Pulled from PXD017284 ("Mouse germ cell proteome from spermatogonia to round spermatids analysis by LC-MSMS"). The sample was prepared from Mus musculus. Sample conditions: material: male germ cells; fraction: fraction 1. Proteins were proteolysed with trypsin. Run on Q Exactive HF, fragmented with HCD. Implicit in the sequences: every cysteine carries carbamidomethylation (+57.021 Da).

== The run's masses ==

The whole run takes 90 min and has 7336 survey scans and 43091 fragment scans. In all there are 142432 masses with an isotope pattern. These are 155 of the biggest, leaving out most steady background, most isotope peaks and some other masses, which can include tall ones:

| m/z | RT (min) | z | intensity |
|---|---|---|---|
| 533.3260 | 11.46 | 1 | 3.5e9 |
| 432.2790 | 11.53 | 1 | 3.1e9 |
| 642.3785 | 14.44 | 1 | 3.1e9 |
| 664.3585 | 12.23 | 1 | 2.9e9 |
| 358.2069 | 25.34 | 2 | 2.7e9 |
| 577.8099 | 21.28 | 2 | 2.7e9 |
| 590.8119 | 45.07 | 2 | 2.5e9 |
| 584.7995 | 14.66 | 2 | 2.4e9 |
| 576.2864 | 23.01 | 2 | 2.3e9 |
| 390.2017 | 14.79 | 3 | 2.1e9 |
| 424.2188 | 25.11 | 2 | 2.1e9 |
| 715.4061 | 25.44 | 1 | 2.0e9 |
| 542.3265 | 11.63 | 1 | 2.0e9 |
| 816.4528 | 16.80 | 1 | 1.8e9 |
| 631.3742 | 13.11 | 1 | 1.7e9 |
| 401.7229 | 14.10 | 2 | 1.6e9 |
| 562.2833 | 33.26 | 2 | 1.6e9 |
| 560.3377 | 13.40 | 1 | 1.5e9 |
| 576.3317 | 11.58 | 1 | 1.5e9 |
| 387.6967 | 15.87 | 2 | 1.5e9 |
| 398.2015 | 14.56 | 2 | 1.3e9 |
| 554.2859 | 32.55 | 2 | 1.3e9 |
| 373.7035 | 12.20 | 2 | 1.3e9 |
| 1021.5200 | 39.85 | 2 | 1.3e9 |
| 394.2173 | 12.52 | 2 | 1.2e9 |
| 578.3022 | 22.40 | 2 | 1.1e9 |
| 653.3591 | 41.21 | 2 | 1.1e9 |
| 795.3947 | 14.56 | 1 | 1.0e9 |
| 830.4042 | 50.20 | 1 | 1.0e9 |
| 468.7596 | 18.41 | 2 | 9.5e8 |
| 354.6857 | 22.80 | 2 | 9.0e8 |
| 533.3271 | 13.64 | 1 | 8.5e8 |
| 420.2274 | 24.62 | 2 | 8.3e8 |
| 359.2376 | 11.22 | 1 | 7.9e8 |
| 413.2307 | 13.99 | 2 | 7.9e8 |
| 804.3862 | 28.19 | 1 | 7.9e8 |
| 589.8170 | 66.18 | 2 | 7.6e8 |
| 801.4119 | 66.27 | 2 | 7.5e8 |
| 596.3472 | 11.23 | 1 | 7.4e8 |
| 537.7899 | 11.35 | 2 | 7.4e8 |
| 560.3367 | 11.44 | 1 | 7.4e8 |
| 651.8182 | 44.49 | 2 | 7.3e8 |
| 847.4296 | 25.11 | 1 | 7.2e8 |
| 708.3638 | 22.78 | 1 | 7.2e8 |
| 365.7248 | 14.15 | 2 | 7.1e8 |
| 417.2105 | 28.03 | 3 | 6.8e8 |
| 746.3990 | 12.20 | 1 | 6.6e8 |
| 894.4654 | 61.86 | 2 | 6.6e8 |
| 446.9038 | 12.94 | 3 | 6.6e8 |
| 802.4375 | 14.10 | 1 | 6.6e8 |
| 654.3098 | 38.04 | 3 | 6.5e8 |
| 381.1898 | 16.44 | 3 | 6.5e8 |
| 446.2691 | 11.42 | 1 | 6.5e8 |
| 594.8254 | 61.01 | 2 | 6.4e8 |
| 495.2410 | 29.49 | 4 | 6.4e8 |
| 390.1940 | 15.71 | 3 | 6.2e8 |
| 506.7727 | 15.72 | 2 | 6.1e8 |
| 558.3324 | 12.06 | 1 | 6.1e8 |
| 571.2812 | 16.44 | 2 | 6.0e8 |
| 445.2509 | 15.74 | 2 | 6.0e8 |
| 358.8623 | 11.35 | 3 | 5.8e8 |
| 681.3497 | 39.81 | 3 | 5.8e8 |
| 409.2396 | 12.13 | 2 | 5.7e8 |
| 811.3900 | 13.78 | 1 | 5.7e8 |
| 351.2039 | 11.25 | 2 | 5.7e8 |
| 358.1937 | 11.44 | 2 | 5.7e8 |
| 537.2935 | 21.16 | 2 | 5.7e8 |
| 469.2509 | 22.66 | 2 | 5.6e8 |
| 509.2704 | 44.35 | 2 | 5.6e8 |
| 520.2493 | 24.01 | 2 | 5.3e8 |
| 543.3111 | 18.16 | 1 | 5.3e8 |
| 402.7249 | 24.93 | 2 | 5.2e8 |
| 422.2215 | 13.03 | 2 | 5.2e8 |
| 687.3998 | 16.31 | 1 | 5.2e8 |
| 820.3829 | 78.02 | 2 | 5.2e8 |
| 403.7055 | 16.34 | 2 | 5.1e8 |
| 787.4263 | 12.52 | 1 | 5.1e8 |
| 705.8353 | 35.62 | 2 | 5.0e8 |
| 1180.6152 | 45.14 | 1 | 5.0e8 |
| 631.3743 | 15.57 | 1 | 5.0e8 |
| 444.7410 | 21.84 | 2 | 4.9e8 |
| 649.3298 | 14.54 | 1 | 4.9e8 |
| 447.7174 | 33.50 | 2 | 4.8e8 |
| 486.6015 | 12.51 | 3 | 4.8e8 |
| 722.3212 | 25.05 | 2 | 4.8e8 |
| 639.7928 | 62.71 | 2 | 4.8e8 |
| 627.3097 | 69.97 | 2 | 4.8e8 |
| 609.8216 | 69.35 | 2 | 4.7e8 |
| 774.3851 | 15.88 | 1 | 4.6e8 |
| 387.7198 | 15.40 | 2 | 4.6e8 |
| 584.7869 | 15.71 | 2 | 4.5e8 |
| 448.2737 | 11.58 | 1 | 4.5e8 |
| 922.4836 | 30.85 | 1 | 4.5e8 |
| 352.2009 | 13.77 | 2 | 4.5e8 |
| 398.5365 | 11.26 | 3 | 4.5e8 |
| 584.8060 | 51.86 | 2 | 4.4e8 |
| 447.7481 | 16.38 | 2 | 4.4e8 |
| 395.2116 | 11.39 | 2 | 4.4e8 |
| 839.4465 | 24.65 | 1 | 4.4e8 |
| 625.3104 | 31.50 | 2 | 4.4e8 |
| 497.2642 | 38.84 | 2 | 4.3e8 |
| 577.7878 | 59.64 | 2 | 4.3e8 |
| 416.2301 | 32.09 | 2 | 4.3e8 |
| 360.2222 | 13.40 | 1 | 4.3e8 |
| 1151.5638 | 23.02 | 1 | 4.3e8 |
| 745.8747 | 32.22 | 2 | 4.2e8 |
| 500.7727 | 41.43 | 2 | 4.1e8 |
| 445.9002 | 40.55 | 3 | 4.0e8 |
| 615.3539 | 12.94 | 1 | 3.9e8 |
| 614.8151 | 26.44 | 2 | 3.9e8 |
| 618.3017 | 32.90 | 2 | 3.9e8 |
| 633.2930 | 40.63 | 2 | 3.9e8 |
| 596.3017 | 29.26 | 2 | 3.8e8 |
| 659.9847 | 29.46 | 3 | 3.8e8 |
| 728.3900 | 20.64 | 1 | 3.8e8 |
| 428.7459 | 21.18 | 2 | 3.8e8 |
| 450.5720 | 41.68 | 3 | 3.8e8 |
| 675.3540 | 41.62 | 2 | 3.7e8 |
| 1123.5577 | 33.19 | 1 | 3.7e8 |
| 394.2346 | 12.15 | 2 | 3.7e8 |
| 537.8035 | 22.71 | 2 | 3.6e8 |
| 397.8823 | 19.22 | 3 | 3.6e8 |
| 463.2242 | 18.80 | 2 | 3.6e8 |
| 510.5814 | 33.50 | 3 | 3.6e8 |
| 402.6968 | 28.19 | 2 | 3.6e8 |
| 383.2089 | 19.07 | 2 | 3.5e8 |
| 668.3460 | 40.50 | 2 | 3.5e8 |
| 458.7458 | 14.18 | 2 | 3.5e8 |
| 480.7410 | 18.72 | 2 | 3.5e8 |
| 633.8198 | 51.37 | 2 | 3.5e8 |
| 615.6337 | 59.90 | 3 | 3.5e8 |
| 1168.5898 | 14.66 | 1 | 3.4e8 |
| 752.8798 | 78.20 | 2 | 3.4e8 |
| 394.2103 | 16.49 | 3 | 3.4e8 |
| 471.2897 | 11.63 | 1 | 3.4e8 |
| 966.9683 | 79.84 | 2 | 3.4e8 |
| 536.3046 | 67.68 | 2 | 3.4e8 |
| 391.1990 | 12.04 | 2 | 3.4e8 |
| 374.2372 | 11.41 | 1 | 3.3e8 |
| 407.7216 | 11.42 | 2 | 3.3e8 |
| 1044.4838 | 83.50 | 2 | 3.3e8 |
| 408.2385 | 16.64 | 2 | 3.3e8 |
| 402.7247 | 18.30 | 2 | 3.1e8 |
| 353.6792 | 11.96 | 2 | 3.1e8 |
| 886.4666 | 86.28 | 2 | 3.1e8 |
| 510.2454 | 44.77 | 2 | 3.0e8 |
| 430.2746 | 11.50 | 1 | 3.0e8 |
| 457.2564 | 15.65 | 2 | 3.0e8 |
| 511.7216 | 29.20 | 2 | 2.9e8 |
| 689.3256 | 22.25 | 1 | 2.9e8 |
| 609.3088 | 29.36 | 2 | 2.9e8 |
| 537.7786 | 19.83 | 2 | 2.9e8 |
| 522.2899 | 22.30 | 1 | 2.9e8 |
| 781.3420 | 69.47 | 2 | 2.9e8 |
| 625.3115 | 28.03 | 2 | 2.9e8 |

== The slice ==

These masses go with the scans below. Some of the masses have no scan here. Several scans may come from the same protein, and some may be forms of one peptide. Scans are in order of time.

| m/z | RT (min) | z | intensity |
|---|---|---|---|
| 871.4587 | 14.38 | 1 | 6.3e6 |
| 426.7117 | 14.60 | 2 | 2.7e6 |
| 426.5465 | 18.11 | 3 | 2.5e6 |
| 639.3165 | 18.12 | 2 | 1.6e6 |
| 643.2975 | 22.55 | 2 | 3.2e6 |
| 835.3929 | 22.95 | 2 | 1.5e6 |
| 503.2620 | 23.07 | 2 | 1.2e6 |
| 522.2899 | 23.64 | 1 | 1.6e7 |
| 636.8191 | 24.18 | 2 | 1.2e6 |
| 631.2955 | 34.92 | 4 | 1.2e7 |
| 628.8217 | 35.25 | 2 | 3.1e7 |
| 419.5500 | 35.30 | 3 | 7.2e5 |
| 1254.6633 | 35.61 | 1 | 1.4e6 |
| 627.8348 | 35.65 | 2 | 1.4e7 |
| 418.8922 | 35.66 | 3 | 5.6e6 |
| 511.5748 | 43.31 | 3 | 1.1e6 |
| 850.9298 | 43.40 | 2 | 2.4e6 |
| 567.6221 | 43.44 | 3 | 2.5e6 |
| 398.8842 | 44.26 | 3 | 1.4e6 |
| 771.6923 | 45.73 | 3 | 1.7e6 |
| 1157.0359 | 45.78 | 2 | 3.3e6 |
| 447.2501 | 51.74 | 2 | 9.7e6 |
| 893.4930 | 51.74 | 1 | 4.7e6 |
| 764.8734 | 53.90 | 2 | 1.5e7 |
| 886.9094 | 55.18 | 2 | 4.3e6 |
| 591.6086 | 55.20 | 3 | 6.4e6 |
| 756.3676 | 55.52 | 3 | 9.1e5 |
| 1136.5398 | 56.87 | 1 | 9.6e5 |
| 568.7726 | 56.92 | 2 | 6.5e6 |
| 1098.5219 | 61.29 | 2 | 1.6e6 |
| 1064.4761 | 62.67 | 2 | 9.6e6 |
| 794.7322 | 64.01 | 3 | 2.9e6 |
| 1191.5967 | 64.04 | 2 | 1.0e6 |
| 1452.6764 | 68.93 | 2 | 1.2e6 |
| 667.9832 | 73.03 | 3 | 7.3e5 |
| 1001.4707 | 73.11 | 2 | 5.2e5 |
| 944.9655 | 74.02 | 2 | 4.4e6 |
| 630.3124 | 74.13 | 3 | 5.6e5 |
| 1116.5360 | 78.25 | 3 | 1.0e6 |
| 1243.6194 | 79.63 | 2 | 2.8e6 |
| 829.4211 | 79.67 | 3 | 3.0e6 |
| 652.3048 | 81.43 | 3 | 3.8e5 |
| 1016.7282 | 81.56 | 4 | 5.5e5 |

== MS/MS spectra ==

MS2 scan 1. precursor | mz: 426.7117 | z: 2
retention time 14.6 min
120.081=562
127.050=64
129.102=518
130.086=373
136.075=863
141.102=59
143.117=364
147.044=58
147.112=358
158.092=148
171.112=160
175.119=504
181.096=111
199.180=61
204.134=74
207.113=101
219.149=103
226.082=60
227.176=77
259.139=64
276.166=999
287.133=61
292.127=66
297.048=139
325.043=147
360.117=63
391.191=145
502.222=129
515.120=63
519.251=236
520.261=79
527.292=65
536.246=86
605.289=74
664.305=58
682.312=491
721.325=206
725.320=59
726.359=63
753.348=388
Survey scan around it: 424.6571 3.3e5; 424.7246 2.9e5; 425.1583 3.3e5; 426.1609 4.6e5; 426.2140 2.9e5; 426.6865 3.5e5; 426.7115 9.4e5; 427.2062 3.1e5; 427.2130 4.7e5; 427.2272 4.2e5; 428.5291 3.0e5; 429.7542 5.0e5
Peak identities: 175.119 (y1), 276.166 (y2), 391.191 (y3), 519.251 (y4), 682.312 (y5), 753.348 (y6), 171.112 (b2), 158.092 (y1-NH3), 259.139 (y2-NH3), 502.222 (y4-NH3), 664.305 (y5-H2O), 143.117 (a2), 292.127 (int. YQ), 136.075 (imm Y)
Assignment: VAYQDTR (firm, 99%)

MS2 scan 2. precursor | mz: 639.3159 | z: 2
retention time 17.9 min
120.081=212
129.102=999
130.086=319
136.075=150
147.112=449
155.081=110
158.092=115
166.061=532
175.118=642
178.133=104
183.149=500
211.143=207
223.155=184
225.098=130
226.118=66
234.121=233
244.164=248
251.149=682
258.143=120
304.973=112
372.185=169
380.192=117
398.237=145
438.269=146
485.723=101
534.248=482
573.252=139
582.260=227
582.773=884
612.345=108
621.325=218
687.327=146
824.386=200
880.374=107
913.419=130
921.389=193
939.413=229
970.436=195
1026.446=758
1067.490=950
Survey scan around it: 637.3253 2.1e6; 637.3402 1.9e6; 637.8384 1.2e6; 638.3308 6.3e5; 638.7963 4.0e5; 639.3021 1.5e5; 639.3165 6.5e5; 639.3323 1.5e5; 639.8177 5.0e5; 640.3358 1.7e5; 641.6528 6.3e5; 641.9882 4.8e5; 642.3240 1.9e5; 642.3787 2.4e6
Peak identities: 147.112 (y1), 687.327 (y6), 913.419 (y8), 970.436 (y9), 485.723 (y9^2), 1067.490 (y10), 534.248 (y10^2), 582.773 (y11^2), 211.143 (b2), 129.102 (y1-H2O), 130.086 (y1-NH3), 183.149 (a2)
Assignment: LPPGPEHCSGVK (firm, 99%)

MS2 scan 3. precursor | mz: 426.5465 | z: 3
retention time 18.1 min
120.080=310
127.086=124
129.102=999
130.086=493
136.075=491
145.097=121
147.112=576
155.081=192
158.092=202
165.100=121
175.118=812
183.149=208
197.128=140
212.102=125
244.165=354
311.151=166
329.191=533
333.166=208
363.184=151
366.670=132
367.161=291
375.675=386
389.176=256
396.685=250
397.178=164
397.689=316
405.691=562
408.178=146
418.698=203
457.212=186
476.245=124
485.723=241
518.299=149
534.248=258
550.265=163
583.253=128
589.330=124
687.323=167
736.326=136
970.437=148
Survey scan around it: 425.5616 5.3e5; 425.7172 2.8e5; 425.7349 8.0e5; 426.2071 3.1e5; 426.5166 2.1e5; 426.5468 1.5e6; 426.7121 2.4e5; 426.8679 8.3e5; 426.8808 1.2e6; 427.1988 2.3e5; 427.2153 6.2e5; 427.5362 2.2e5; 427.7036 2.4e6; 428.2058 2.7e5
Same neutral mass as scan 2, at another charge and at about the same time. Shared peaks include scan 2's y1, y6, y9, y9^2 and y10^2.
Peak identities: 147.112 (y1), 550.265 (y5), 687.323 (y6), 457.212 (y8^2), 970.437 (y9), 485.723 (y9^2), 534.248 (y10^2), 129.102 (y1-H2O), 130.086 (y1-NH3), 183.149 (a2)
Assignment: LPPGPEHCSGVK (firm, 99%)

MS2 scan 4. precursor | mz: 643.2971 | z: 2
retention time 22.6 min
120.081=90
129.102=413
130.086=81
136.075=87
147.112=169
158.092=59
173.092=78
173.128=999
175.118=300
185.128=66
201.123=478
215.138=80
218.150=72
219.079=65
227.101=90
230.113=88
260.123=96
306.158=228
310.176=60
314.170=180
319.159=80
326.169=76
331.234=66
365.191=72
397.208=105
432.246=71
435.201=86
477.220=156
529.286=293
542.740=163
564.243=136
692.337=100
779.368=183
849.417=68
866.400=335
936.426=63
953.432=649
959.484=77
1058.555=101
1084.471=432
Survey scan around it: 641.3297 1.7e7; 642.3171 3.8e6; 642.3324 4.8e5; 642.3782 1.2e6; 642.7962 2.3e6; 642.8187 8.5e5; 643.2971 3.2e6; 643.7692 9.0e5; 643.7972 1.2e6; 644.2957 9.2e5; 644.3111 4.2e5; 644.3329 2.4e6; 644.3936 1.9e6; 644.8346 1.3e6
Peak identities: 175.118 (y1), 306.158 (y2), 435.201 (y3), 564.243 (y4), 692.337 (y5), 779.368 (y6), 866.400 (y7), 953.432 (y8), 477.220 (y8^2), 1084.471 (y9), 542.740 (y9^2), 201.123 (b2), 158.092 (y1-NH3), 173.128 (a2), 219.079 (int. MS)
Assignment: SLMSSSKEEMR as its M+1 isotope (firm, 99%)

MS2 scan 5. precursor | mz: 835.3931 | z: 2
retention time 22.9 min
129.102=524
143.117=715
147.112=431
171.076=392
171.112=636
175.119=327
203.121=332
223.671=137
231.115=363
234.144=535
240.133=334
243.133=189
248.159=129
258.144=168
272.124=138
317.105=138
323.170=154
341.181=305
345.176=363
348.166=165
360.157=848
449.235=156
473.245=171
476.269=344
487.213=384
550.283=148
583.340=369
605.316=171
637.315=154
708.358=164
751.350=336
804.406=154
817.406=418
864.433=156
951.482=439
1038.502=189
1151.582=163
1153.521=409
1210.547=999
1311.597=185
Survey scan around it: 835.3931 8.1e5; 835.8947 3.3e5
Peak identities: 147.112 (y1), 248.159 (y2), 449.235 (y4), 550.283 (y5), 637.315 (y6), 751.350 (y7), 864.433 (y8), 951.482 (y9), 1038.502 (y10), 1153.521 (y11), 1210.547 (y12), 1311.597 (y13), 171.112 (b2), 258.144 (b3), 129.102 (y1-H2O), 345.176 (y3-NH3), 240.133 (b3-H2O), 341.181 (b4-H2O), 143.117 (a2)
Assignment: GLSTTGN[+0.9840]SSLNSTSNTK (firm, 99%)

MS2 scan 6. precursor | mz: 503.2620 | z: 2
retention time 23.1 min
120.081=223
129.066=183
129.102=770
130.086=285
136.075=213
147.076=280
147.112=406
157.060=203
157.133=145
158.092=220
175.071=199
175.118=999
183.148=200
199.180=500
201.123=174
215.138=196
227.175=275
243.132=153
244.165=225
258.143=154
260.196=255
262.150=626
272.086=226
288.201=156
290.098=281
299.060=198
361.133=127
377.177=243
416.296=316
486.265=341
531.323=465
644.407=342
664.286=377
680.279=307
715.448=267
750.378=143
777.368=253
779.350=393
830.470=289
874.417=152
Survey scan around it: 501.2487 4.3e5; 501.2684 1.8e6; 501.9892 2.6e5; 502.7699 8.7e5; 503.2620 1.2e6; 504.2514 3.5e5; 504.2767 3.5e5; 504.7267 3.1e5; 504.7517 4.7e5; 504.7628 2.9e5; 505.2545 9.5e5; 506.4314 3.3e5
Peak identities: 175.118 (y1), 262.150 (y2), 377.177 (y3), 680.279 (y6), 779.350 (y7), 227.175 (b2), 158.092 (y1-NH3), 874.417 (y8-H2O), 199.180 (a2)
Assignment: ILVTSN[+0.9840]DSR (good, 95%)

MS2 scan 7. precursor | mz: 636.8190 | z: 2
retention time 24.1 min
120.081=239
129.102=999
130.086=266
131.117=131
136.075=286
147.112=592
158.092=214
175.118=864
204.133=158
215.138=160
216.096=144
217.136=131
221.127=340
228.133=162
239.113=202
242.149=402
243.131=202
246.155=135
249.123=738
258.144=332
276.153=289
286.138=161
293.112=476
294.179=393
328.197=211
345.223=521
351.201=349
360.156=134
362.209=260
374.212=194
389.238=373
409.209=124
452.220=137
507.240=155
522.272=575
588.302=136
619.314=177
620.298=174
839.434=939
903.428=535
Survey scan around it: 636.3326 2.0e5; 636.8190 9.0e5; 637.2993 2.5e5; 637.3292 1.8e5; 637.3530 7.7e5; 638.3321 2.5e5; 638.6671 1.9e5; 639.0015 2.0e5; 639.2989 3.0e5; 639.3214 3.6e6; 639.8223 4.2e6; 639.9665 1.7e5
Peak identities: 175.118 (y1), 246.155 (y2), 374.212 (y3), 588.302 (y5), 903.428 (y8), 452.220 (y8^2), 242.149 (b3), 158.092 (y1-NH3), 839.434 (y8-CH4SO), 507.240 (y9-H2O^2)
Assignment: GAIQPAM[+15.9949]VDQAR (firm, 99%)

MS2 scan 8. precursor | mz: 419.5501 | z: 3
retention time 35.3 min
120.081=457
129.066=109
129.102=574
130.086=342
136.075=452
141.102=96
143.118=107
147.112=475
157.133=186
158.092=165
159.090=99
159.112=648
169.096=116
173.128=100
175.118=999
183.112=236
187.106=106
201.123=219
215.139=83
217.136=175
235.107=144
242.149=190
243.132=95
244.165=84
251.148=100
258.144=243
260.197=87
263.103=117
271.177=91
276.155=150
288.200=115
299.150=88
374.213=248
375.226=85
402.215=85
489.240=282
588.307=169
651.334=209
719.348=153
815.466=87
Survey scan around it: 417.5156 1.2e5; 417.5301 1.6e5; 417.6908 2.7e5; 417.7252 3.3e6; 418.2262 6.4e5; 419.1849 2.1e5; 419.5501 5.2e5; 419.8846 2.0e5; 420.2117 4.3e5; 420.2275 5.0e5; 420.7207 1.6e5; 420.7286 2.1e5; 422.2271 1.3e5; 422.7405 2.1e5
Relative to scan 7, the neutral mass is about 15.99 Da lighter. The peaks in common include that scan's b3, y1, y3 and y5.
Peak identities: 175.118 (y1), 374.213 (y3), 489.240 (y4), 588.307 (y5), 719.348 (y6), 129.066 (b2), 242.149 (b3), 158.092 (y1-NH3)
Assignment: GAIQPAMVDQAR (firm, 99%)

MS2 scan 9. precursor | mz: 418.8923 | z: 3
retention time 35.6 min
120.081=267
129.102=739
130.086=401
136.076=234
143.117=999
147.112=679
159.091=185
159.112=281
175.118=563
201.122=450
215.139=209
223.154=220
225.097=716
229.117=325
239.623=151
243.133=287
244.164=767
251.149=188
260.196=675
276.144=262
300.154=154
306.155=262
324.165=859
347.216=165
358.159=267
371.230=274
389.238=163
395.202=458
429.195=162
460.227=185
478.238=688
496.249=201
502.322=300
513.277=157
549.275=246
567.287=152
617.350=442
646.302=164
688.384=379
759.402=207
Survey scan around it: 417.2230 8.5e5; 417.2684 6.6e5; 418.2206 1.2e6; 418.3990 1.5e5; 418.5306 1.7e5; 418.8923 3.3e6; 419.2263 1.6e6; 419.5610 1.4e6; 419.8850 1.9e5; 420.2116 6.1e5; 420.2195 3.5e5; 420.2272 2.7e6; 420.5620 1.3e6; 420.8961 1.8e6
Peak identities: 147.112 (y1), 260.196 (y2), 389.238 (y3), 502.322 (y4), 617.350 (y5), 688.384 (y6), 225.097 (b2), 324.165 (b3), 395.202 (b4), 496.249 (b5), 567.287 (b6), 129.102 (y1-H2O), 130.086 (y1-NH3), 371.230 (y3-H2O), 306.155 (b3-H2O), 478.238 (b5-H2O), 239.623 (b5-H2O^2), 549.275 (b6-H2O), 201.122 (int. DL-CO), 215.139 (int. LE-CO), 229.117 (int. DL), 243.133 (int. LE), 300.154 (int. ADL), 358.159 (int. DLE), 429.195 (int. ADLE)
Assignment: HSVATAADLELK (firm, 99%)

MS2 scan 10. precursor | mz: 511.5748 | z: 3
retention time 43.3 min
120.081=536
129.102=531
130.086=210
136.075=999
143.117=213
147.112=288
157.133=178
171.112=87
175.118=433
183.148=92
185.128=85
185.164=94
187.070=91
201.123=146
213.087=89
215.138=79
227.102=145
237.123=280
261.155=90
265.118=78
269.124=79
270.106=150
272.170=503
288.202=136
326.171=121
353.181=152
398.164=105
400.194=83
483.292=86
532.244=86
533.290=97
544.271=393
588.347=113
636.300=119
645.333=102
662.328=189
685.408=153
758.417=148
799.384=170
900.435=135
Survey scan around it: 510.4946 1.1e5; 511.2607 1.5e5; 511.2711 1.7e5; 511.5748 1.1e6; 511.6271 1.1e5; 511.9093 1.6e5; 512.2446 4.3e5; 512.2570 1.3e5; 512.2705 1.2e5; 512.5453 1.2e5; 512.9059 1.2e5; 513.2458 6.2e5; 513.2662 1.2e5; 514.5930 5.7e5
Peak identities: 175.118 (y1), 533.290 (y4), 662.328 (y5), 799.384 (y6), 400.194 (y6^2), 900.435 (y7), 185.128 (b2), 157.133 (a2), 120.081 (imm F)
Assignment: LADGEFTHEMQVR (firm, 99%)

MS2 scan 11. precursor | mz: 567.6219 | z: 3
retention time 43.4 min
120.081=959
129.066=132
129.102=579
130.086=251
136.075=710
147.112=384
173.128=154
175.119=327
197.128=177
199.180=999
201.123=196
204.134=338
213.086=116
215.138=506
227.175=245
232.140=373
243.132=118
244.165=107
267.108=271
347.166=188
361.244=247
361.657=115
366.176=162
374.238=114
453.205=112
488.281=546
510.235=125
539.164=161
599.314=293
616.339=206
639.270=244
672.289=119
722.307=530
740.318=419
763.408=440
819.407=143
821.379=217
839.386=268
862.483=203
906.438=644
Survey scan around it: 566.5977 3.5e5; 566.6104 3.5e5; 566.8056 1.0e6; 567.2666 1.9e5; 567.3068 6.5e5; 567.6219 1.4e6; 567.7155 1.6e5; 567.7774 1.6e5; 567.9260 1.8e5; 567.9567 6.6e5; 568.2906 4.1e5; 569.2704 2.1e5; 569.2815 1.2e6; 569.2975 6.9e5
Peak identities: 147.112 (y1), 204.134 (y2), 374.238 (y4), 488.281 (y6), 616.339 (y7), 763.408 (y8), 862.483 (y9), 267.108 (b2), 366.176 (b3), 453.205 (b4), 639.270 (b6), 740.318 (b7), 839.386 (b8), 129.102 (y1-H2O), 130.086 (y1-NH3), 599.314 (y7-NH3), 722.307 (b7-H2O), 361.657 (b7-H2O^2), 821.379 (b8-H2O), 173.128 (int. TV-CO), 201.123 (int. TV), 120.081 (imm F)
Assignment: HEVSGETVVFQGGGLGK (firm, 99%)

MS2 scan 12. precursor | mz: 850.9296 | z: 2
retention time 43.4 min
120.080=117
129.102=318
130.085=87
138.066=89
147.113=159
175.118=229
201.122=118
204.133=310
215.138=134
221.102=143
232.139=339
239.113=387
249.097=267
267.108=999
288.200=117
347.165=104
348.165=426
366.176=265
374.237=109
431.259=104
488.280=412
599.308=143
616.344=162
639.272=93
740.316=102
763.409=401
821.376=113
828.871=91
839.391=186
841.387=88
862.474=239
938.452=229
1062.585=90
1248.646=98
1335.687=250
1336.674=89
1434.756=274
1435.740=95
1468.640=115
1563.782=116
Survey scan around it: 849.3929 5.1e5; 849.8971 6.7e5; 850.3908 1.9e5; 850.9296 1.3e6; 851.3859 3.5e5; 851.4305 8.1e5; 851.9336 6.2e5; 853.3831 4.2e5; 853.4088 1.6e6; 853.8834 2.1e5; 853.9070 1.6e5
Same neutral mass as scan 11, in a different charge state and at about the same time. The peaks in common include scan 11's b8, y1, y2, y4, y6, y7, y8 and y9.
Peak identities: 147.113 (y1), 204.133 (y2), 374.237 (y4), 431.259 (y5), 488.280 (y6), 616.344 (y7), 763.409 (y8), 862.474 (y9), 1062.585 (y11), 1248.646 (y13), 1335.687 (y14), 1434.756 (y15), 1563.782 (y16), 267.108 (b2), 366.176 (b3), 639.272 (b6), 740.316 (b7), 839.391 (b8), 938.452 (b9), 129.102 (y1-H2O), 130.085 (y1-NH3), 599.308 (y7-NH3), 249.097 (b2-H2O), 348.165 (b3-H2O), 821.376 (b8-H2O), 239.113 (a2), 201.122 (int. TV), 120.080 (imm F)
Assignment: HEVSGETVVFQGGGLGK (firm, 99%)

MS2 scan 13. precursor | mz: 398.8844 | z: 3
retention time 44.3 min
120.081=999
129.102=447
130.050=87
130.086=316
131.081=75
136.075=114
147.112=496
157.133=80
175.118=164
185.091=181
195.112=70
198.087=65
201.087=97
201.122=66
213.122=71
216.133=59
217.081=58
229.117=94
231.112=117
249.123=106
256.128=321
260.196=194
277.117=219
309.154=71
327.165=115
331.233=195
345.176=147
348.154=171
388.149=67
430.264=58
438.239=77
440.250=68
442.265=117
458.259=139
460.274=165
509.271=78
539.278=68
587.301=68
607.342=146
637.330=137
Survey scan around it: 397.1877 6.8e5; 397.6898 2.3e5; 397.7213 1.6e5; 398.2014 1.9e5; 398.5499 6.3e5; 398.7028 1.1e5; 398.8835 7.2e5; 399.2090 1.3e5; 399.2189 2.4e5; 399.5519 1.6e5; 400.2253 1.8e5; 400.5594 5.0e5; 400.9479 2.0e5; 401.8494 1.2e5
Peak identities: 147.112 (y1), 260.196 (y2), 331.233 (y3), 460.274 (y4), 607.342 (y5), 216.133 (b2), 345.176 (b3), 458.259 (b4), 587.301 (b5), 129.102 (y1-H2O), 130.086 (y1-NH3), 442.265 (y4-H2O), 327.165 (b3-H2O), 440.250 (b4-H2O), 430.264 (a4), 201.087 (int. EA), 217.081 (int. SE), 249.123 (int. EF-CO), 277.117 (int. EF), 348.154 (int. FEA), 120.081 (imm F)
Assignment: KSELEFEALK as its M+1 isotope (firm, 99%)

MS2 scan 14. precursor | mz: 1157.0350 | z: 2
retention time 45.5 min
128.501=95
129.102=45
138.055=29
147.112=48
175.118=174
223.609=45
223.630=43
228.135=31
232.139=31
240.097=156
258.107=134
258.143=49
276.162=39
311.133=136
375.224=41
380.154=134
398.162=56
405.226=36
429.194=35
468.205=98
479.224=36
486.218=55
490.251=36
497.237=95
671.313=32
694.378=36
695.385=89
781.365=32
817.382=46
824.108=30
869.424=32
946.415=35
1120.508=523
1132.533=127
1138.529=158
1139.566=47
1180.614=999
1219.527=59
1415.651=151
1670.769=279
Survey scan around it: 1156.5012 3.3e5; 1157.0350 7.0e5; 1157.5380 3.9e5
Peak identities: 147.112 (y1), 817.382 (y7), 946.415 (y8), 1219.527 (y10), 1415.651 (y12), 1670.769 (y15), 258.107 (b2), 129.102 (y1-H2O), 258.143 (y2-NH3), 240.097 (b2-H2O), 311.133 (b3-H2O), 398.162 (b4-H2O), 497.237 (b5-H2O)
Assignment: EQASVQPGTPVSWENNAENQK (good, 90%)

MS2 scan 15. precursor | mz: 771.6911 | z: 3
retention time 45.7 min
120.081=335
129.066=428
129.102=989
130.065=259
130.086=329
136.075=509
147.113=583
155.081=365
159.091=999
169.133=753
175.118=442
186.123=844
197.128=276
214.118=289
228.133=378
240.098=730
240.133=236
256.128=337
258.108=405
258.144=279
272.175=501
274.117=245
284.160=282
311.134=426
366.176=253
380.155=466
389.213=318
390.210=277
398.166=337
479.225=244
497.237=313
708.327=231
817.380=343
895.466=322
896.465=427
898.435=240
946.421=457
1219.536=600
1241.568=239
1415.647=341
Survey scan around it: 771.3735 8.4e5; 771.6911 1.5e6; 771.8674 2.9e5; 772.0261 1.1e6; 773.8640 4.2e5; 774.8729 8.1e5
The same neutral mass as scan 14, at another charge and at about the same time. Shared peaks include that scan's b2, y1, y7, y8, y10 and y12.
Peak identities: 147.113 (y1), 389.213 (y3), 817.380 (y7), 946.421 (y8), 1219.536 (y10), 1415.647 (y12), 708.327 (y12^2), 258.108 (b2), 898.435 (b9), 129.102 (y1-H2O), 130.086 (y1-NH3), 258.144 (y2-NH3), 240.098 (b2-H2O), 311.134 (b3-H2O), 398.166 (b4-H2O), 497.237 (b5-H2O), 155.081 (int. PG), 169.133 (int. PV-CO), 197.128 (int. PV), 228.133 (int. VQ), 256.128 (int. PGT), 274.117 (int. SW), 284.160 (int. PVS), 159.091 (imm W)
Assignment: EQASVQPGTPVSWENNAENQK (good, 90%)

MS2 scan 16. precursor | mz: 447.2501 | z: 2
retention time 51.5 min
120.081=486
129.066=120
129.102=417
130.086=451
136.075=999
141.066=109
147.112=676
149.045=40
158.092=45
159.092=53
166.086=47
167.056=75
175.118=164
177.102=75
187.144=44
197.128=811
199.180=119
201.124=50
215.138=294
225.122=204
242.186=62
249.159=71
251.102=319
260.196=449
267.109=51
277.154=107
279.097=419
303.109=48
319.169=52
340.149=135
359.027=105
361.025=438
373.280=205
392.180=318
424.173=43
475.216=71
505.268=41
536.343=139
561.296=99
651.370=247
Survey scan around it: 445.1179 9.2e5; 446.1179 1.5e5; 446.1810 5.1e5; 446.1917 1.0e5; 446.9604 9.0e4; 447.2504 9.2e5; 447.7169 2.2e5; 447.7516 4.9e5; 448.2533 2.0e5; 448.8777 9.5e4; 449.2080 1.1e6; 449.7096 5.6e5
Peak identities: 147.112 (y1), 260.196 (y2), 373.280 (y3), 536.343 (y4), 651.370 (y5), 129.102 (y1-H2O), 130.086 (y1-NH3), 242.186 (y2-H2O), 225.122 (b2-H2O), 340.149 (b3-H2O), 215.138 (a2), 249.159 (int. YL-CO), 251.102 (int. DY-CO), 277.154 (int. YL), 279.097 (int. DY), 392.180 (int. LDY), 505.268 (int. LDYL), 136.075 (imm Y)
Assignment: ELDYLIK (firm, 99%)

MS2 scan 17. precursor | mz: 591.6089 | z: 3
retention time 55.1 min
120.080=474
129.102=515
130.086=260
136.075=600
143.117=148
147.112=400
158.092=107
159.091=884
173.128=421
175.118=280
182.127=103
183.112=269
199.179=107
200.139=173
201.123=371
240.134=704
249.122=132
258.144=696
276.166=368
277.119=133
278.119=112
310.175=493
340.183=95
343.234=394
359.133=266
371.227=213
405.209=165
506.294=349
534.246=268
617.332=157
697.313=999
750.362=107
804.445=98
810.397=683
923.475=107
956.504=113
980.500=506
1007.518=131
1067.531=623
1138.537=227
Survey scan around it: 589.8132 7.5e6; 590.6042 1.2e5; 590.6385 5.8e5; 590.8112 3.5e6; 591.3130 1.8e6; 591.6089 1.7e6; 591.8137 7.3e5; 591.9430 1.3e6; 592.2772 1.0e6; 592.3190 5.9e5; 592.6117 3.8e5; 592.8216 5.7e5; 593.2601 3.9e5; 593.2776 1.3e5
Peak identities: 147.112 (y1), 310.175 (y2), 506.294 (y4), 750.362 (y6), 1138.537 (y9), 129.102 (y1-H2O), 130.086 (y1-NH3), 617.332 (y5-H2O), 201.123 (a2), 258.144 (a3), 359.133 (int. N[+0.9840]GW), 136.075 (imm Y), 159.091 (imm W)
Assignment: LN[+0.9840]GWYMEKDEPVYK (good, 85%); something unlisted (speculative, 15%)

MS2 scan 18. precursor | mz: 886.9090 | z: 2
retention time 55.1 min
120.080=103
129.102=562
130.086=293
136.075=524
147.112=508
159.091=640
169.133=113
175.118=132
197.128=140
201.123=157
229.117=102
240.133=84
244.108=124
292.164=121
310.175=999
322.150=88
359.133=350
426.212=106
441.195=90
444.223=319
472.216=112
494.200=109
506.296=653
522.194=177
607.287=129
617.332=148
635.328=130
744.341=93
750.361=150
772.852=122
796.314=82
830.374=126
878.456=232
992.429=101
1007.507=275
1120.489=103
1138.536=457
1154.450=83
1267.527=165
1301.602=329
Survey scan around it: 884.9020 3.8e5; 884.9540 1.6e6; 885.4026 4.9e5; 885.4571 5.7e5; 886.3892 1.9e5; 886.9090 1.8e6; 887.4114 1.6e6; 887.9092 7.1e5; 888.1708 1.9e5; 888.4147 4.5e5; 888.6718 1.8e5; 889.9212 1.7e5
Same neutral mass as scan 17, at another charge and at about the same time. The peaks in common include that scan's y1, y2, y4, y6 and y9.
Peak identities: 147.112 (y1), 310.175 (y2), 506.296 (y4), 750.361 (y6), 878.456 (y7), 1007.507 (y8), 1138.536 (y9), 1301.602 (y10), 744.341 (y11^2), 772.852 (y12^2), 830.374 (y13^2), 229.117 (b2), 472.216 (b4), 1267.527 (b10), 129.102 (y1-H2O), 130.086 (y1-NH3), 292.164 (y2-H2O), 617.332 (y5-H2O), 201.123 (a2), 444.223 (a4), 169.133 (int. PV-CO), 197.128 (int. PV), 244.108 (int. GW), 359.133 (int. N[+0.9840]GW), 441.195 (int. DEPV), 522.194 (int. N[+0.9840]GWY), 136.075 (imm Y), 159.091 (imm W)
Assignment: LN[+0.9840]GWYMEKDEPVYK (firm, 99%)

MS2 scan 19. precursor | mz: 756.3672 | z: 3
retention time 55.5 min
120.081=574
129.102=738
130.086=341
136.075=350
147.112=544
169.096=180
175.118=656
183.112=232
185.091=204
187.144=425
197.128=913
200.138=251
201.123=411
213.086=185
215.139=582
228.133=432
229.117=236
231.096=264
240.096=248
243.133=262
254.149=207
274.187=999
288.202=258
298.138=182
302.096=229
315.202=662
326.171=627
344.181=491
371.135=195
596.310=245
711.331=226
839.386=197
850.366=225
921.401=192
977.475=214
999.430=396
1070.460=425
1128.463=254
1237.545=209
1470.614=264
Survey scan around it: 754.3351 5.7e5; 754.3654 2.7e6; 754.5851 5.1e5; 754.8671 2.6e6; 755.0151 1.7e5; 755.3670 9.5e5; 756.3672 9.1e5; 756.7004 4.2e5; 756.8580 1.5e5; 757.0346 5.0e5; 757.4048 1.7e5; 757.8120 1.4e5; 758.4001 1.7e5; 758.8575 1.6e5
Peak identities: 147.112 (y1), 315.202 (y3), 596.310 (y6), 711.331 (y7), 839.386 (y8), 999.430 (y9), 1070.460 (y10), 1470.614 (y14), 215.139 (b2), 344.181 (b3), 129.102 (y1-H2O), 130.086 (y1-NH3), 200.138 (y2-H2O), 201.123 (y2-NH3), 197.128 (b2-H2O), 326.171 (b3-H2O), 187.144 (a2), 169.096 (int. PA), 213.086 (int. TE-H2O), 228.133 (int. LN), 229.117 (int. LN[+0.9840]), 231.096 (int. TE), 243.133 (int. EI), 302.096 (int. N[+0.9840]GE)
Assignment: LTEILNLN[+0.9840]GEVACQDSGHPAK (good, 85%); something unlisted (speculative, 15%)

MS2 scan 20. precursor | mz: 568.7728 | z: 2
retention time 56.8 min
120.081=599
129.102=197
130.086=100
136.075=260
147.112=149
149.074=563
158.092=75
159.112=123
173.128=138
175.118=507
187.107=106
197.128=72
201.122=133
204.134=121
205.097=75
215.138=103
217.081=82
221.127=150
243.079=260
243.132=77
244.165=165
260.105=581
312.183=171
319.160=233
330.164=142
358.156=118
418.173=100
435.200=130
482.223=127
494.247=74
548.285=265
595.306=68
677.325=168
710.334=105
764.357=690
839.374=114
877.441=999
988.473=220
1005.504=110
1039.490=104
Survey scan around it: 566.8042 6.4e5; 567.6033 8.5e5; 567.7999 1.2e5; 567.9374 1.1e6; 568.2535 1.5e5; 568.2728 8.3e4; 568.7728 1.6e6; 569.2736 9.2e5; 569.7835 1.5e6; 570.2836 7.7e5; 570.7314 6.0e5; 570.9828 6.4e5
Peak identities: 175.118 (y1), 435.200 (y3), 548.285 (y4), 677.325 (y5), 764.357 (y6), 877.441 (y7), 1005.504 (y8), 260.105 (b2), 158.092 (y1-NH3), 418.173 (y3-NH3), 330.164 (y5-H2O^2), 988.473 (y8-NH3), 494.247 (y8-H2O^2), 243.079 (b2-NH3), 173.128 (int. LS-CO), 201.122 (int. LS), 215.138 (int. EI-CO), 217.081 (int. SE), 243.132 (int. EI)
Assignment: MQLSEIMER (firm, 99%)

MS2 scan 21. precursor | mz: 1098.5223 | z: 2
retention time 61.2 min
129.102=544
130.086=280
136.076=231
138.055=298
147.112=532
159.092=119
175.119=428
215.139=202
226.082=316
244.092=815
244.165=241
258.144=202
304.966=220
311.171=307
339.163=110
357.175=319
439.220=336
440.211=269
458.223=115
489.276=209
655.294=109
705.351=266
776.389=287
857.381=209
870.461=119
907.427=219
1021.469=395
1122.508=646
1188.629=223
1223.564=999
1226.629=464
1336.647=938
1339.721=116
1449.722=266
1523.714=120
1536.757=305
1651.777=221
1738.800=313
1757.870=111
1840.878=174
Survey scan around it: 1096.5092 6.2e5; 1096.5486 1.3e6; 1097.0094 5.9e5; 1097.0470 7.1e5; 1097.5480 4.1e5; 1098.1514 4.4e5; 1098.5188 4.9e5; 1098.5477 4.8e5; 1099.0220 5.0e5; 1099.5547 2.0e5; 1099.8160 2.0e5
Peak identities: 175.119 (y1), 489.276 (y4), 705.351 (y6), 776.389 (y7), 907.427 (y8), 1021.469 (y9), 1122.508 (y10), 1223.564 (y11), 1336.647 (y12), 1449.722 (y13), 1536.757 (y14), 1651.777 (y15), 244.092 (b2), 357.175 (b3), 458.223 (b4), 226.082 (b2-H2O), 339.163 (b3-H2O), 440.211 (b4-H2O), 215.139 (int. IT)
Assignment: ENITSDSLLTTNMASENTVR (firm, 99%)
Probably co-isolated: RIQEITEQLDITTSEYEK [z=2] - 147.112 (y1), 439.220 (y3), 655.294 (y5), 857.381 (y7), 870.461 (b7), 1226.629 (b10), 1339.721 (b11)

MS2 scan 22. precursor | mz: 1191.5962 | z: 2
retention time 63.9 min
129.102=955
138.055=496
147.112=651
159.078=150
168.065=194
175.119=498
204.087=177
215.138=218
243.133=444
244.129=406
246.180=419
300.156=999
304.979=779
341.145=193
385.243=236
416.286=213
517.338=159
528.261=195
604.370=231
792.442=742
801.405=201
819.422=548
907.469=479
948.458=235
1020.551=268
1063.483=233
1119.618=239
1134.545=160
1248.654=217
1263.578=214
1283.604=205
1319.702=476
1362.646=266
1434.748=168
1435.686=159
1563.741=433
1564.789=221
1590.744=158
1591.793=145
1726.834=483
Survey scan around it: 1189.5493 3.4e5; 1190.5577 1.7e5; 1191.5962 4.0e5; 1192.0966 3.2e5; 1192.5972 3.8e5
Peak identities: 147.112 (y1), 246.180 (y2), 416.286 (y4), 517.338 (y5), 604.370 (y6), 792.442 (y8), 907.469 (y9), 1020.551 (y10), 1119.618 (y11), 1248.654 (y12), 1319.702 (y13), 1434.748 (y14), 1726.834 (y16), 243.133 (b2), 300.156 (b3), 528.261 (b5), 819.422 (b7), 948.458 (b8), 1063.483 (b9), 1134.545 (b10), 1263.578 (b11), 1362.646 (b12), 1590.744 (b14), 129.102 (y1-H2O), 801.405 (b7-H2O), 215.138 (a2), 159.078 (int. TG), 244.129 (int. DK)
Assignment: LEGIDKYEDAEVLDSTSTGIVK (firm, 99%)

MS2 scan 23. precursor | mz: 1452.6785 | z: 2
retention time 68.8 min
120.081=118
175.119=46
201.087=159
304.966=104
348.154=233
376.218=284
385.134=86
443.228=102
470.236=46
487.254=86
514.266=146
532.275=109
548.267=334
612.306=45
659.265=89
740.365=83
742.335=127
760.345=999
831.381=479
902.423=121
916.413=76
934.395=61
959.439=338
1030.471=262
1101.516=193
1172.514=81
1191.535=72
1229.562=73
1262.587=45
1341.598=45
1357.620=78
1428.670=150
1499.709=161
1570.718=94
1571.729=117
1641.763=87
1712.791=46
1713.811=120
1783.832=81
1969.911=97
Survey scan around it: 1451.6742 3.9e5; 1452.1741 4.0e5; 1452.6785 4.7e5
Peak identities: 376.218 (y4), 548.267 (y6), 760.345 (y8), 831.381 (y9), 902.423 (y10), 959.439 (y11), 1030.471 (y12), 1101.516 (y13), 1229.562 (y14), 1357.620 (y15), 1428.670 (y16), 1499.709 (y17), 1570.718 (y18), 1641.763 (y19), 1712.791 (y20), 1783.832 (y21), 201.087 (b2), 348.154 (b3), 532.275 (b5), 742.335 (y8-H2O), 443.228 (b4-H2O), 514.266 (b5-H2O), 916.413 (b9-H2O), 1172.514 (b12-H2O), 385.134 (int. PDGD), 120.081 (imm F), 1571.729 (y18 iso1)
Assignment: EAFLASEDAGQAAAAAAQQAAGAAPDGDGATK as its M+2 isotope (firm, 99%)

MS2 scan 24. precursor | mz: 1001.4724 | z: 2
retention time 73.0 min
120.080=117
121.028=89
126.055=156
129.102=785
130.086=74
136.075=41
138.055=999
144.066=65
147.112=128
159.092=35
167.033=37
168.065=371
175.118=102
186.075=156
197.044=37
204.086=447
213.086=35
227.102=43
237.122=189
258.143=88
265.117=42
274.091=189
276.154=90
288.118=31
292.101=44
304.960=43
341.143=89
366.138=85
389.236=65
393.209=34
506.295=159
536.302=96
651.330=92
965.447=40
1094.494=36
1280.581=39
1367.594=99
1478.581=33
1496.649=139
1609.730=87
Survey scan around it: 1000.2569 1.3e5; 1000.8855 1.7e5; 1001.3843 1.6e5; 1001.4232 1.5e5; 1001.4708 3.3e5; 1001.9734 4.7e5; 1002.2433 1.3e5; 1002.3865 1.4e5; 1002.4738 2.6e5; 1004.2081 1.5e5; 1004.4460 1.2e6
Peak identities: 147.112 (y1), 276.154 (y2), 389.236 (y3), 536.302 (y4), 651.330 (y5), 965.447 (y8), 1094.494 (y9), 1280.581 (y10), 1367.594 (y11), 1496.649 (y12), 1609.730 (y13), 265.117 (b2), 393.209 (b3), 506.295 (b4), 129.102 (y1-H2O), 130.086 (y1-NH3), 258.143 (y2-H2O), 237.122 (a2), 120.080 (imm F), 136.075 (imm Y), 159.092 (imm W)
Assignment: TYKIESWENAEDFLEK (firm, 99%)

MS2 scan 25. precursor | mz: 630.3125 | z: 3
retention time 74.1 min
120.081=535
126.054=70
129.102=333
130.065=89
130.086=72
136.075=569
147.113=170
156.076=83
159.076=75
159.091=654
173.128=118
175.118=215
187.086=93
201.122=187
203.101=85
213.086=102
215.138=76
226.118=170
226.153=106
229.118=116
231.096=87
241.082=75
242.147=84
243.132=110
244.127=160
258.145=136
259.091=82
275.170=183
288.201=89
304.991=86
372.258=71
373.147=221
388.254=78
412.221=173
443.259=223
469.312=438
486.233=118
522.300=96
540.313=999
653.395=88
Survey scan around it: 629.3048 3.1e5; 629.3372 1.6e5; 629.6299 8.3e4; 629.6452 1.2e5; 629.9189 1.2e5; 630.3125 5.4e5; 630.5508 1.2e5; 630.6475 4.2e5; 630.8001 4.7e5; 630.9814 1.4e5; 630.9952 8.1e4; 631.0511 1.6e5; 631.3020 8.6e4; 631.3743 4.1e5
Peak identities: 147.113 (y1), 275.170 (y3), 443.259 (y5), 540.313 (y6), 653.395 (y7), 373.147 (b3), 486.233 (b4), 129.102 (y1-H2O), 130.086 (y1-NH3), 201.122 (y2-NH3), 258.145 (y3-NH3), 159.076 (a2), 203.101 (int. TE-CO), 213.086 (int. TE-H2O), 226.118 (int. PAG), 231.096 (int. TE), 241.082 (int. EE-H2O), 259.091 (int. EE), 136.075 (imm Y), 159.091 (imm W)
Assignment: DAWLVTEEEYIPPAGAK (good, 90%)

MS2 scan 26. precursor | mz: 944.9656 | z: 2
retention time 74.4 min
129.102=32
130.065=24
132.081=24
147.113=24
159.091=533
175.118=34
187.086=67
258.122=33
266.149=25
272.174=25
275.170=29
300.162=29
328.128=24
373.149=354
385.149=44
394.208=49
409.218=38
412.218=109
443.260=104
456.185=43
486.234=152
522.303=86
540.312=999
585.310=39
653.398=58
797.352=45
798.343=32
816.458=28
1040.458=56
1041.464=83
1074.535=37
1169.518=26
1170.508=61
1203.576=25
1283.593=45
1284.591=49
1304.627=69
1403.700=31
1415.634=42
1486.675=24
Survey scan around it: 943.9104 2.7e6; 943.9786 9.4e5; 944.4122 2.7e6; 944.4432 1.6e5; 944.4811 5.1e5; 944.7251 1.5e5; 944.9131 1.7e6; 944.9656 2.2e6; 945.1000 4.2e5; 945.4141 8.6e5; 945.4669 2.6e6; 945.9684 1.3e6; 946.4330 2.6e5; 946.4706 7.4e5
The same neutral mass as scan 25, at another charge and at about the same time. Shared peaks include that scan's b3, b4, y1, y3, y5, y6 and y7.
Peak identities: 147.113 (y1), 275.170 (y3), 443.260 (y5), 540.312 (y6), 653.398 (y7), 816.458 (y8), 1074.535 (y10), 1203.576 (y11), 1304.627 (y12), 1403.700 (y13), 373.149 (b3), 486.234 (b4), 129.102 (y1-H2O), 258.122 (int. AW), 266.149 (int. PPA), 394.208 (int. PPAGA), 159.091 (imm W)
Assignment: DAWLVTEEEYIPPAGAK (firm, 99%)

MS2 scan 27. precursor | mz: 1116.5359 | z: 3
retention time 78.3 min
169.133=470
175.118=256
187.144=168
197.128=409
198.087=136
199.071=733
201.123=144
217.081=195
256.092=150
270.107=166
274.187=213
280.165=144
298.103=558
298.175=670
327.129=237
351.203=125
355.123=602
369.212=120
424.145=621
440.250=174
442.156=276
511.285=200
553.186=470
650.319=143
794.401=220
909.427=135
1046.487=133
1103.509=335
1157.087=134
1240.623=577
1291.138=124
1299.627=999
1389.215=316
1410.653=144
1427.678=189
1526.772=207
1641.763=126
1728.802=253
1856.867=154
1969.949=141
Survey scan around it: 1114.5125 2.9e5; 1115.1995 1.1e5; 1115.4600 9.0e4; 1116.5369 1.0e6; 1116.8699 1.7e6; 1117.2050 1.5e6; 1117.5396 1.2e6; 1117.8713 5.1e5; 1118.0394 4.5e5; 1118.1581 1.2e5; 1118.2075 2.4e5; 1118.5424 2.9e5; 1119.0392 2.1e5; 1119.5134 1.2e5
Peak identities: 175.118 (y1), 274.187 (y2), 794.401 (y6), 909.427 (y7), 1046.487 (y8), 1103.509 (y9), 1299.627 (y11), 650.319 (y11^2), 1427.678 (y12), 1526.772 (y13), 1641.763 (y14), 1728.802 (y15), 1856.867 (y16), 1969.949 (y17), 1240.623 (y23^2), 1291.138 (y24^2), 1389.215 (y26^2), 298.103 (b3), 355.123 (b4), 442.156 (b5), 1410.653 (y12-NH3), 424.145 (b5-H2O), 553.186 (b6-H2O), 199.071 (a2), 270.107 (a3), 327.129 (a4), 169.133 (int. PV-CO), 197.128 (int. PV), 201.123 (int. VT), 217.081 (int. SE), 280.165 (int. PVT-H2O), 298.175 (int. PVT), 369.212 (int. VTPA), 440.250 (int. PASLA), 511.285 (int. PASLAA)
Assignment: [-17.0265]-QDAGSEPVTPASLAALQSDVQPVGHDYVEEVR (firm, 99%)

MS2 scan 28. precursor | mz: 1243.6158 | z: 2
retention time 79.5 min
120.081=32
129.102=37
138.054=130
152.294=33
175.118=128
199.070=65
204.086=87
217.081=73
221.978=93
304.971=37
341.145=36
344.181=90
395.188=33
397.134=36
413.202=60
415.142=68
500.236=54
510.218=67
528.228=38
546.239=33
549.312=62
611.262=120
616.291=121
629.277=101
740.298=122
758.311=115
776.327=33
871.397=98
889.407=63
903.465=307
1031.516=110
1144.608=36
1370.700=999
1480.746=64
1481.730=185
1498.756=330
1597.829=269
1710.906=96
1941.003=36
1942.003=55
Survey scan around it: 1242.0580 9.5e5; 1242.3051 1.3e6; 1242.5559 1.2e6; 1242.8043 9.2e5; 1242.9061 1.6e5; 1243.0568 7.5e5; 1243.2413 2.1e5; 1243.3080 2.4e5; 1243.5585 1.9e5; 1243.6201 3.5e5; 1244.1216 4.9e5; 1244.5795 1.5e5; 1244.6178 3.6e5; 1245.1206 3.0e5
Peak identities: 175.118 (y1), 549.312 (y4), 903.465 (y7), 1031.516 (y8), 1144.608 (y9), 1370.700 (y11), 1498.756 (y12), 1597.829 (y13), 1710.906 (y14), 1941.003 (y16), 217.081 (b2), 546.239 (b5), 776.327 (b7), 889.407 (b8), 1480.746 (y12-H2O), 1481.730 (y12-NH3), 199.070 (b2-H2O), 415.142 (b4-H2O), 528.228 (b5-H2O), 629.277 (b6-H2O), 758.311 (b7-H2O), 871.397 (b8-H2O), 344.181 (int. LTE), 120.081 (imm F), 1942.003 (y16 iso1)
Assignment: ESESLTELVQPEIQPQEFLNR (firm, 99%)

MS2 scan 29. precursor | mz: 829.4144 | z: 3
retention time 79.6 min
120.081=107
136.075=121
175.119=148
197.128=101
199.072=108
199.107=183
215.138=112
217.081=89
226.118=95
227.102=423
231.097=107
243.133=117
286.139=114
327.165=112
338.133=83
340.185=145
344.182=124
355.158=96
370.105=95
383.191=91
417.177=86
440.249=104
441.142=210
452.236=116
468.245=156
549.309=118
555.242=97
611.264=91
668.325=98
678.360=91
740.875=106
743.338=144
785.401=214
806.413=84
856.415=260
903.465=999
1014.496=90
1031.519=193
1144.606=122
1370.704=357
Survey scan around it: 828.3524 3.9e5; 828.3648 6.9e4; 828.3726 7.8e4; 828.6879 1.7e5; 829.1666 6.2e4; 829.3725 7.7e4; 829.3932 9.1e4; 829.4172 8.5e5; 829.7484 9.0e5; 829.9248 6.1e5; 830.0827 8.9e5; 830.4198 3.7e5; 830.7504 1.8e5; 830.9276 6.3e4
The same neutral mass as scan 28, at another charge and at about the same time. Recurring here: that scan's b2, y1, y4, y7, y8, y9 and y11.
Peak identities: 175.119 (y1), 549.309 (y4), 678.360 (y5), 806.413 (y6), 903.465 (y7), 452.236 (y7^2), 1031.519 (y8), 1144.606 (y9), 1370.704 (y11), 217.081 (b2), 1014.496 (y8-NH3), 740.875 (y12-H2O^2), 199.072 (b2-H2O), 197.128 (int. LT-H2O), 199.107 (int. PE-CO), 215.138 (int. LT), 226.118 (int. QP), 227.102 (int. PE), 231.097 (int. TE), 243.133 (int. EL), 340.185 (int. PEI), 344.182 (int. LTE), 355.158 (int. QPE), 468.245 (int. QPEI), 120.081 (imm F)
Assignment: ESESLTELVQPEIQPQEFLNR (good, 90%)

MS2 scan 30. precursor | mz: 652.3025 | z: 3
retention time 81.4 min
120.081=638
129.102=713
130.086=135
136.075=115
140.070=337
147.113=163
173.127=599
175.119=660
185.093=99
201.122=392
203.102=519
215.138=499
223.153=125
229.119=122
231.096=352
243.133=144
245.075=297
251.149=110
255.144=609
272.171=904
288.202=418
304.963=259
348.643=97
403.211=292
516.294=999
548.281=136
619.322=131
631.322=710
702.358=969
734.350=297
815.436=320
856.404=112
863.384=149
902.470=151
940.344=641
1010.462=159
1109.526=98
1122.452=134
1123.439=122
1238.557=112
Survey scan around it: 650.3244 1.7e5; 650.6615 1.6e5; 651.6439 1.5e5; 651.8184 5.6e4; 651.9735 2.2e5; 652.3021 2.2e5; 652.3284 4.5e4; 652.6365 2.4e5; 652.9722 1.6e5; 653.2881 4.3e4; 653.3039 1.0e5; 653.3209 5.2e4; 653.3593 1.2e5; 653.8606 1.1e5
Peak identities: 175.119 (y1), 272.171 (y2), 403.211 (y3), 516.294 (y4), 631.322 (y5), 702.358 (y6), 815.436 (y7), 902.470 (y8), 243.133 (b2), 940.344 (b8), 255.144 (y2-NH3), 1122.452 (b10-H2O), 1123.439 (b10-NH3), 215.138 (a2), 173.127 (int. SI-CO), 201.122 (int. SI), 229.119 (int. DL), 245.075 (int. ED)
Assignment: IEDSINEDLSLADLMPR plus an aluminium ion in place of three protons (+23.958 Da), site not determined (good, 90%)

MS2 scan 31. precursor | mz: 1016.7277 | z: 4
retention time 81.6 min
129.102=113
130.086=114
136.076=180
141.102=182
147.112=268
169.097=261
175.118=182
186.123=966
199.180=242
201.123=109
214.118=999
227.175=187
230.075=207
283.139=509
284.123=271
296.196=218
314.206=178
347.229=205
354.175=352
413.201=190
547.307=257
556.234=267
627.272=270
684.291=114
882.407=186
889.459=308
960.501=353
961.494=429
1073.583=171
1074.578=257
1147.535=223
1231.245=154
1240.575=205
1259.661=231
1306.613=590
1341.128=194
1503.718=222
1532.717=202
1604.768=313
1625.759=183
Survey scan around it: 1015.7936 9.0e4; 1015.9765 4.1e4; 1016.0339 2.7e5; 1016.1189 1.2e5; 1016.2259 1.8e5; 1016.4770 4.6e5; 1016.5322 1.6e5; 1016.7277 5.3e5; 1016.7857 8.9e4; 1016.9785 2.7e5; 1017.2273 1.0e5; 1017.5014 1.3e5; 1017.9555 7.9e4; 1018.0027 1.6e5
Peak identities: 147.112 (y1), 547.307 (y5), 1625.759 (y15), 1147.535 (y21^2), 1240.575 (y23^2), 1532.717 (y29^2), 214.118 (b2), 129.102 (y1-H2O), 130.086 (y1-NH3), 283.139 (b3-H2O), 284.123 (b3-NH3), 354.175 (b4-H2O), 186.123 (a2), 141.102 (int. AP-CO), 169.097 (int. AP), 201.123 (int. SL), 556.234 (int. PADSGQ)
Assignment: NVSAPADSGQAGPTESLSVLESMAHAGEQEAEQHVTEGLK as its M+2 isotope (tentative, 60%); something unlisted (tentative, 40%)

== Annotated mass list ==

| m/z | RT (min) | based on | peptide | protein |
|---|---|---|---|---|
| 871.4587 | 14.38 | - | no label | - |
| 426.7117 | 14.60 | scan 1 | VAYQDTR | Nup210 |
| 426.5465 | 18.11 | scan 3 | LPPGPEHCSGVK | Nup210 |
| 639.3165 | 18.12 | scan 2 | LPPGPEHCSGVK | Nup210 |
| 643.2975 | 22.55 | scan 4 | SLMSSSKEEMR as its M+1 isotope | Ecpas |
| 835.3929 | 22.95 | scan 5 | GLSTTGN[+0.9840]SSLNSTSNTK | Zfr |
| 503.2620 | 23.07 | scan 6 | ILVTSN[+0.9840]DSR | Wdr44 |
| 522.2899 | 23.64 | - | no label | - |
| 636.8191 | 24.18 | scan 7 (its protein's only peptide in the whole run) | GAIQPAM[+15.9949]VDQAR | Pnma6e (rests on one peptide) |
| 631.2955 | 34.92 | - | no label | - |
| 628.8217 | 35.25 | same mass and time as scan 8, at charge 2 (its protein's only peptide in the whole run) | GAIQPAMVDQAR | Pnma6e (rests on one peptide) |
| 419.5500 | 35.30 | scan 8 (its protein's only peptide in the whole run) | GAIQPAMVDQAR | Pnma6e (rests on one peptide) |
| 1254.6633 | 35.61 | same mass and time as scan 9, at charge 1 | HSVATAADLELK | Ecpas |
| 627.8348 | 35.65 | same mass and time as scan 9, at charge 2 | HSVATAADLELK | Ecpas |
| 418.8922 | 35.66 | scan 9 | HSVATAADLELK | Ecpas |
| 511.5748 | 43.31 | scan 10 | LADGEFTHEMQVR | Asxl1 |
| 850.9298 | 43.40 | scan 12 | HEVSGETVVFQGGGLGK | Ecpas |
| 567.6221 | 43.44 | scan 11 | HEVSGETVVFQGGGLGK | Ecpas |
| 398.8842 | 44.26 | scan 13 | KSELEFEALK as its M+1 isotope | Wdr44 |
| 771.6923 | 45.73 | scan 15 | EQASVQPGTPVSWENNAENQK | Caprin2 |
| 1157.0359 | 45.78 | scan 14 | EQASVQPGTPVSWENNAENQK | Caprin2 |
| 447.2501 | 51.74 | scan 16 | ELDYLIK | Caprin2 |
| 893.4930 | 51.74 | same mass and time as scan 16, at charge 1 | ELDYLIK | Caprin2 |
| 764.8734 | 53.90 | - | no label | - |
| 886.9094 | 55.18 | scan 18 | LN[+0.9840]GWYMEKDEPVYK | Ecpas |
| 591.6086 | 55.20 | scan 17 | LN[+0.9840]GWYMEKDEPVYK | Ecpas |
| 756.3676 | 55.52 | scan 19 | LTEILNLN[+0.9840]GEVACQDSGHPAK | Rspry1 |
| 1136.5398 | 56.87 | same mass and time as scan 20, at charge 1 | MQLSEIMER | Nop14 |
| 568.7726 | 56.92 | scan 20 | MQLSEIMER | Nop14 |
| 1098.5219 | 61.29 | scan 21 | ENITSDSLLTTNMASENTVR | Wdr44 |
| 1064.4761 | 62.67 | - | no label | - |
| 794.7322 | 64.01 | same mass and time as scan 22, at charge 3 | LEGIDKYEDAEVLDSTSTGIVK | Wdr44 |
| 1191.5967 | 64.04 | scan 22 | LEGIDKYEDAEVLDSTSTGIVK | Wdr44 |
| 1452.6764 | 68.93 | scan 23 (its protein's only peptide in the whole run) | EAFLASEDAGQAAAAAAQQAAGAAPDGDGATK as its M+2 isotope | Pnma6e (rests on one peptide) |
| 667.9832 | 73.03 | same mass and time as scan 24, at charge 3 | TYKIESWENAEDFLEK | Gnl2 |
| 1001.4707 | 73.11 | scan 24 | TYKIESWENAEDFLEK | Gnl2 |
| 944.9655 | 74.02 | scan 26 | DAWLVTEEEYIPPAGAK | Ecpas |
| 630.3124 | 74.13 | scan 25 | DAWLVTEEEYIPPAGAK | Ecpas |
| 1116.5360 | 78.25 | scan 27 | [-17.0265]-QDAGSEPVTPASLAALQSDVQPVGHDYVEEVR | Zfr |
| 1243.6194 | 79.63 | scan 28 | ESESLTELVQPEIQPQEFLNR | Caprin2 |
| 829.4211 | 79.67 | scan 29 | ESESLTELVQPEIQPQEFLNR | Caprin2 |
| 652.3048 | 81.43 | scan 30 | IEDSINEDLSLADLMPR + an aluminium ion in place of three protons (+23.958 Da) (site open) | Mtrex |
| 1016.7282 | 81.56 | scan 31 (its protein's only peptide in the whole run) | NVSAPADSGQAGPTESLSVLESMAHAGEQEAEQHVTEGLK as its M+2 isotope (uncertain) | Pnma6e, if the peptide is right (rests on one peptide) |

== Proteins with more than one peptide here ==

- Scans 1, 2 and 3: 2 peptides of Nuclear pore membrane glycoprotein 210 (Nup210, Q9QY81). These scans cover residues 598-609 and 935-941 of its 1886 residues.
- Scans 4, 9, 11, 12, 17, 18, 25 and 26: 5 peptides of Proteasome adapter and scaffold protein ECM29 (Ecpas, Q6PDI5). These scans cover residues 269-280, 695-705, 913-929, 1035-1051 and 1438-1451 of its 1840 residues.
- Scans 5 and 27: 2 peptides of Zinc finger RNA-binding protein (Zfr, O88532). These scans cover residues 468-484 and 542-573 of its 1074 residues.
- Scans 6, 13, 21 and 22: 4 peptides of WD repeat-containing protein 44 (Wdr44, Q6NVE8). These scans cover residues 263-272, 281-300, 759-767 and 867-888 of its 915 residues.
- Scans 7, 8 and 23: 2 peptides of PNMA family member 6E (Pnma6e, A0A140LIU8). These scans cover residues 557-568 and 655-686 of its 765 residues. Scan 31 may belong here too.
- Scans 14, 15, 16, 28 and 29: 3 peptides of Caprin-2 (Caprin2, Q05A80). These scans cover residues 169-175, 267-287 and 444-464 of its 1031 residues.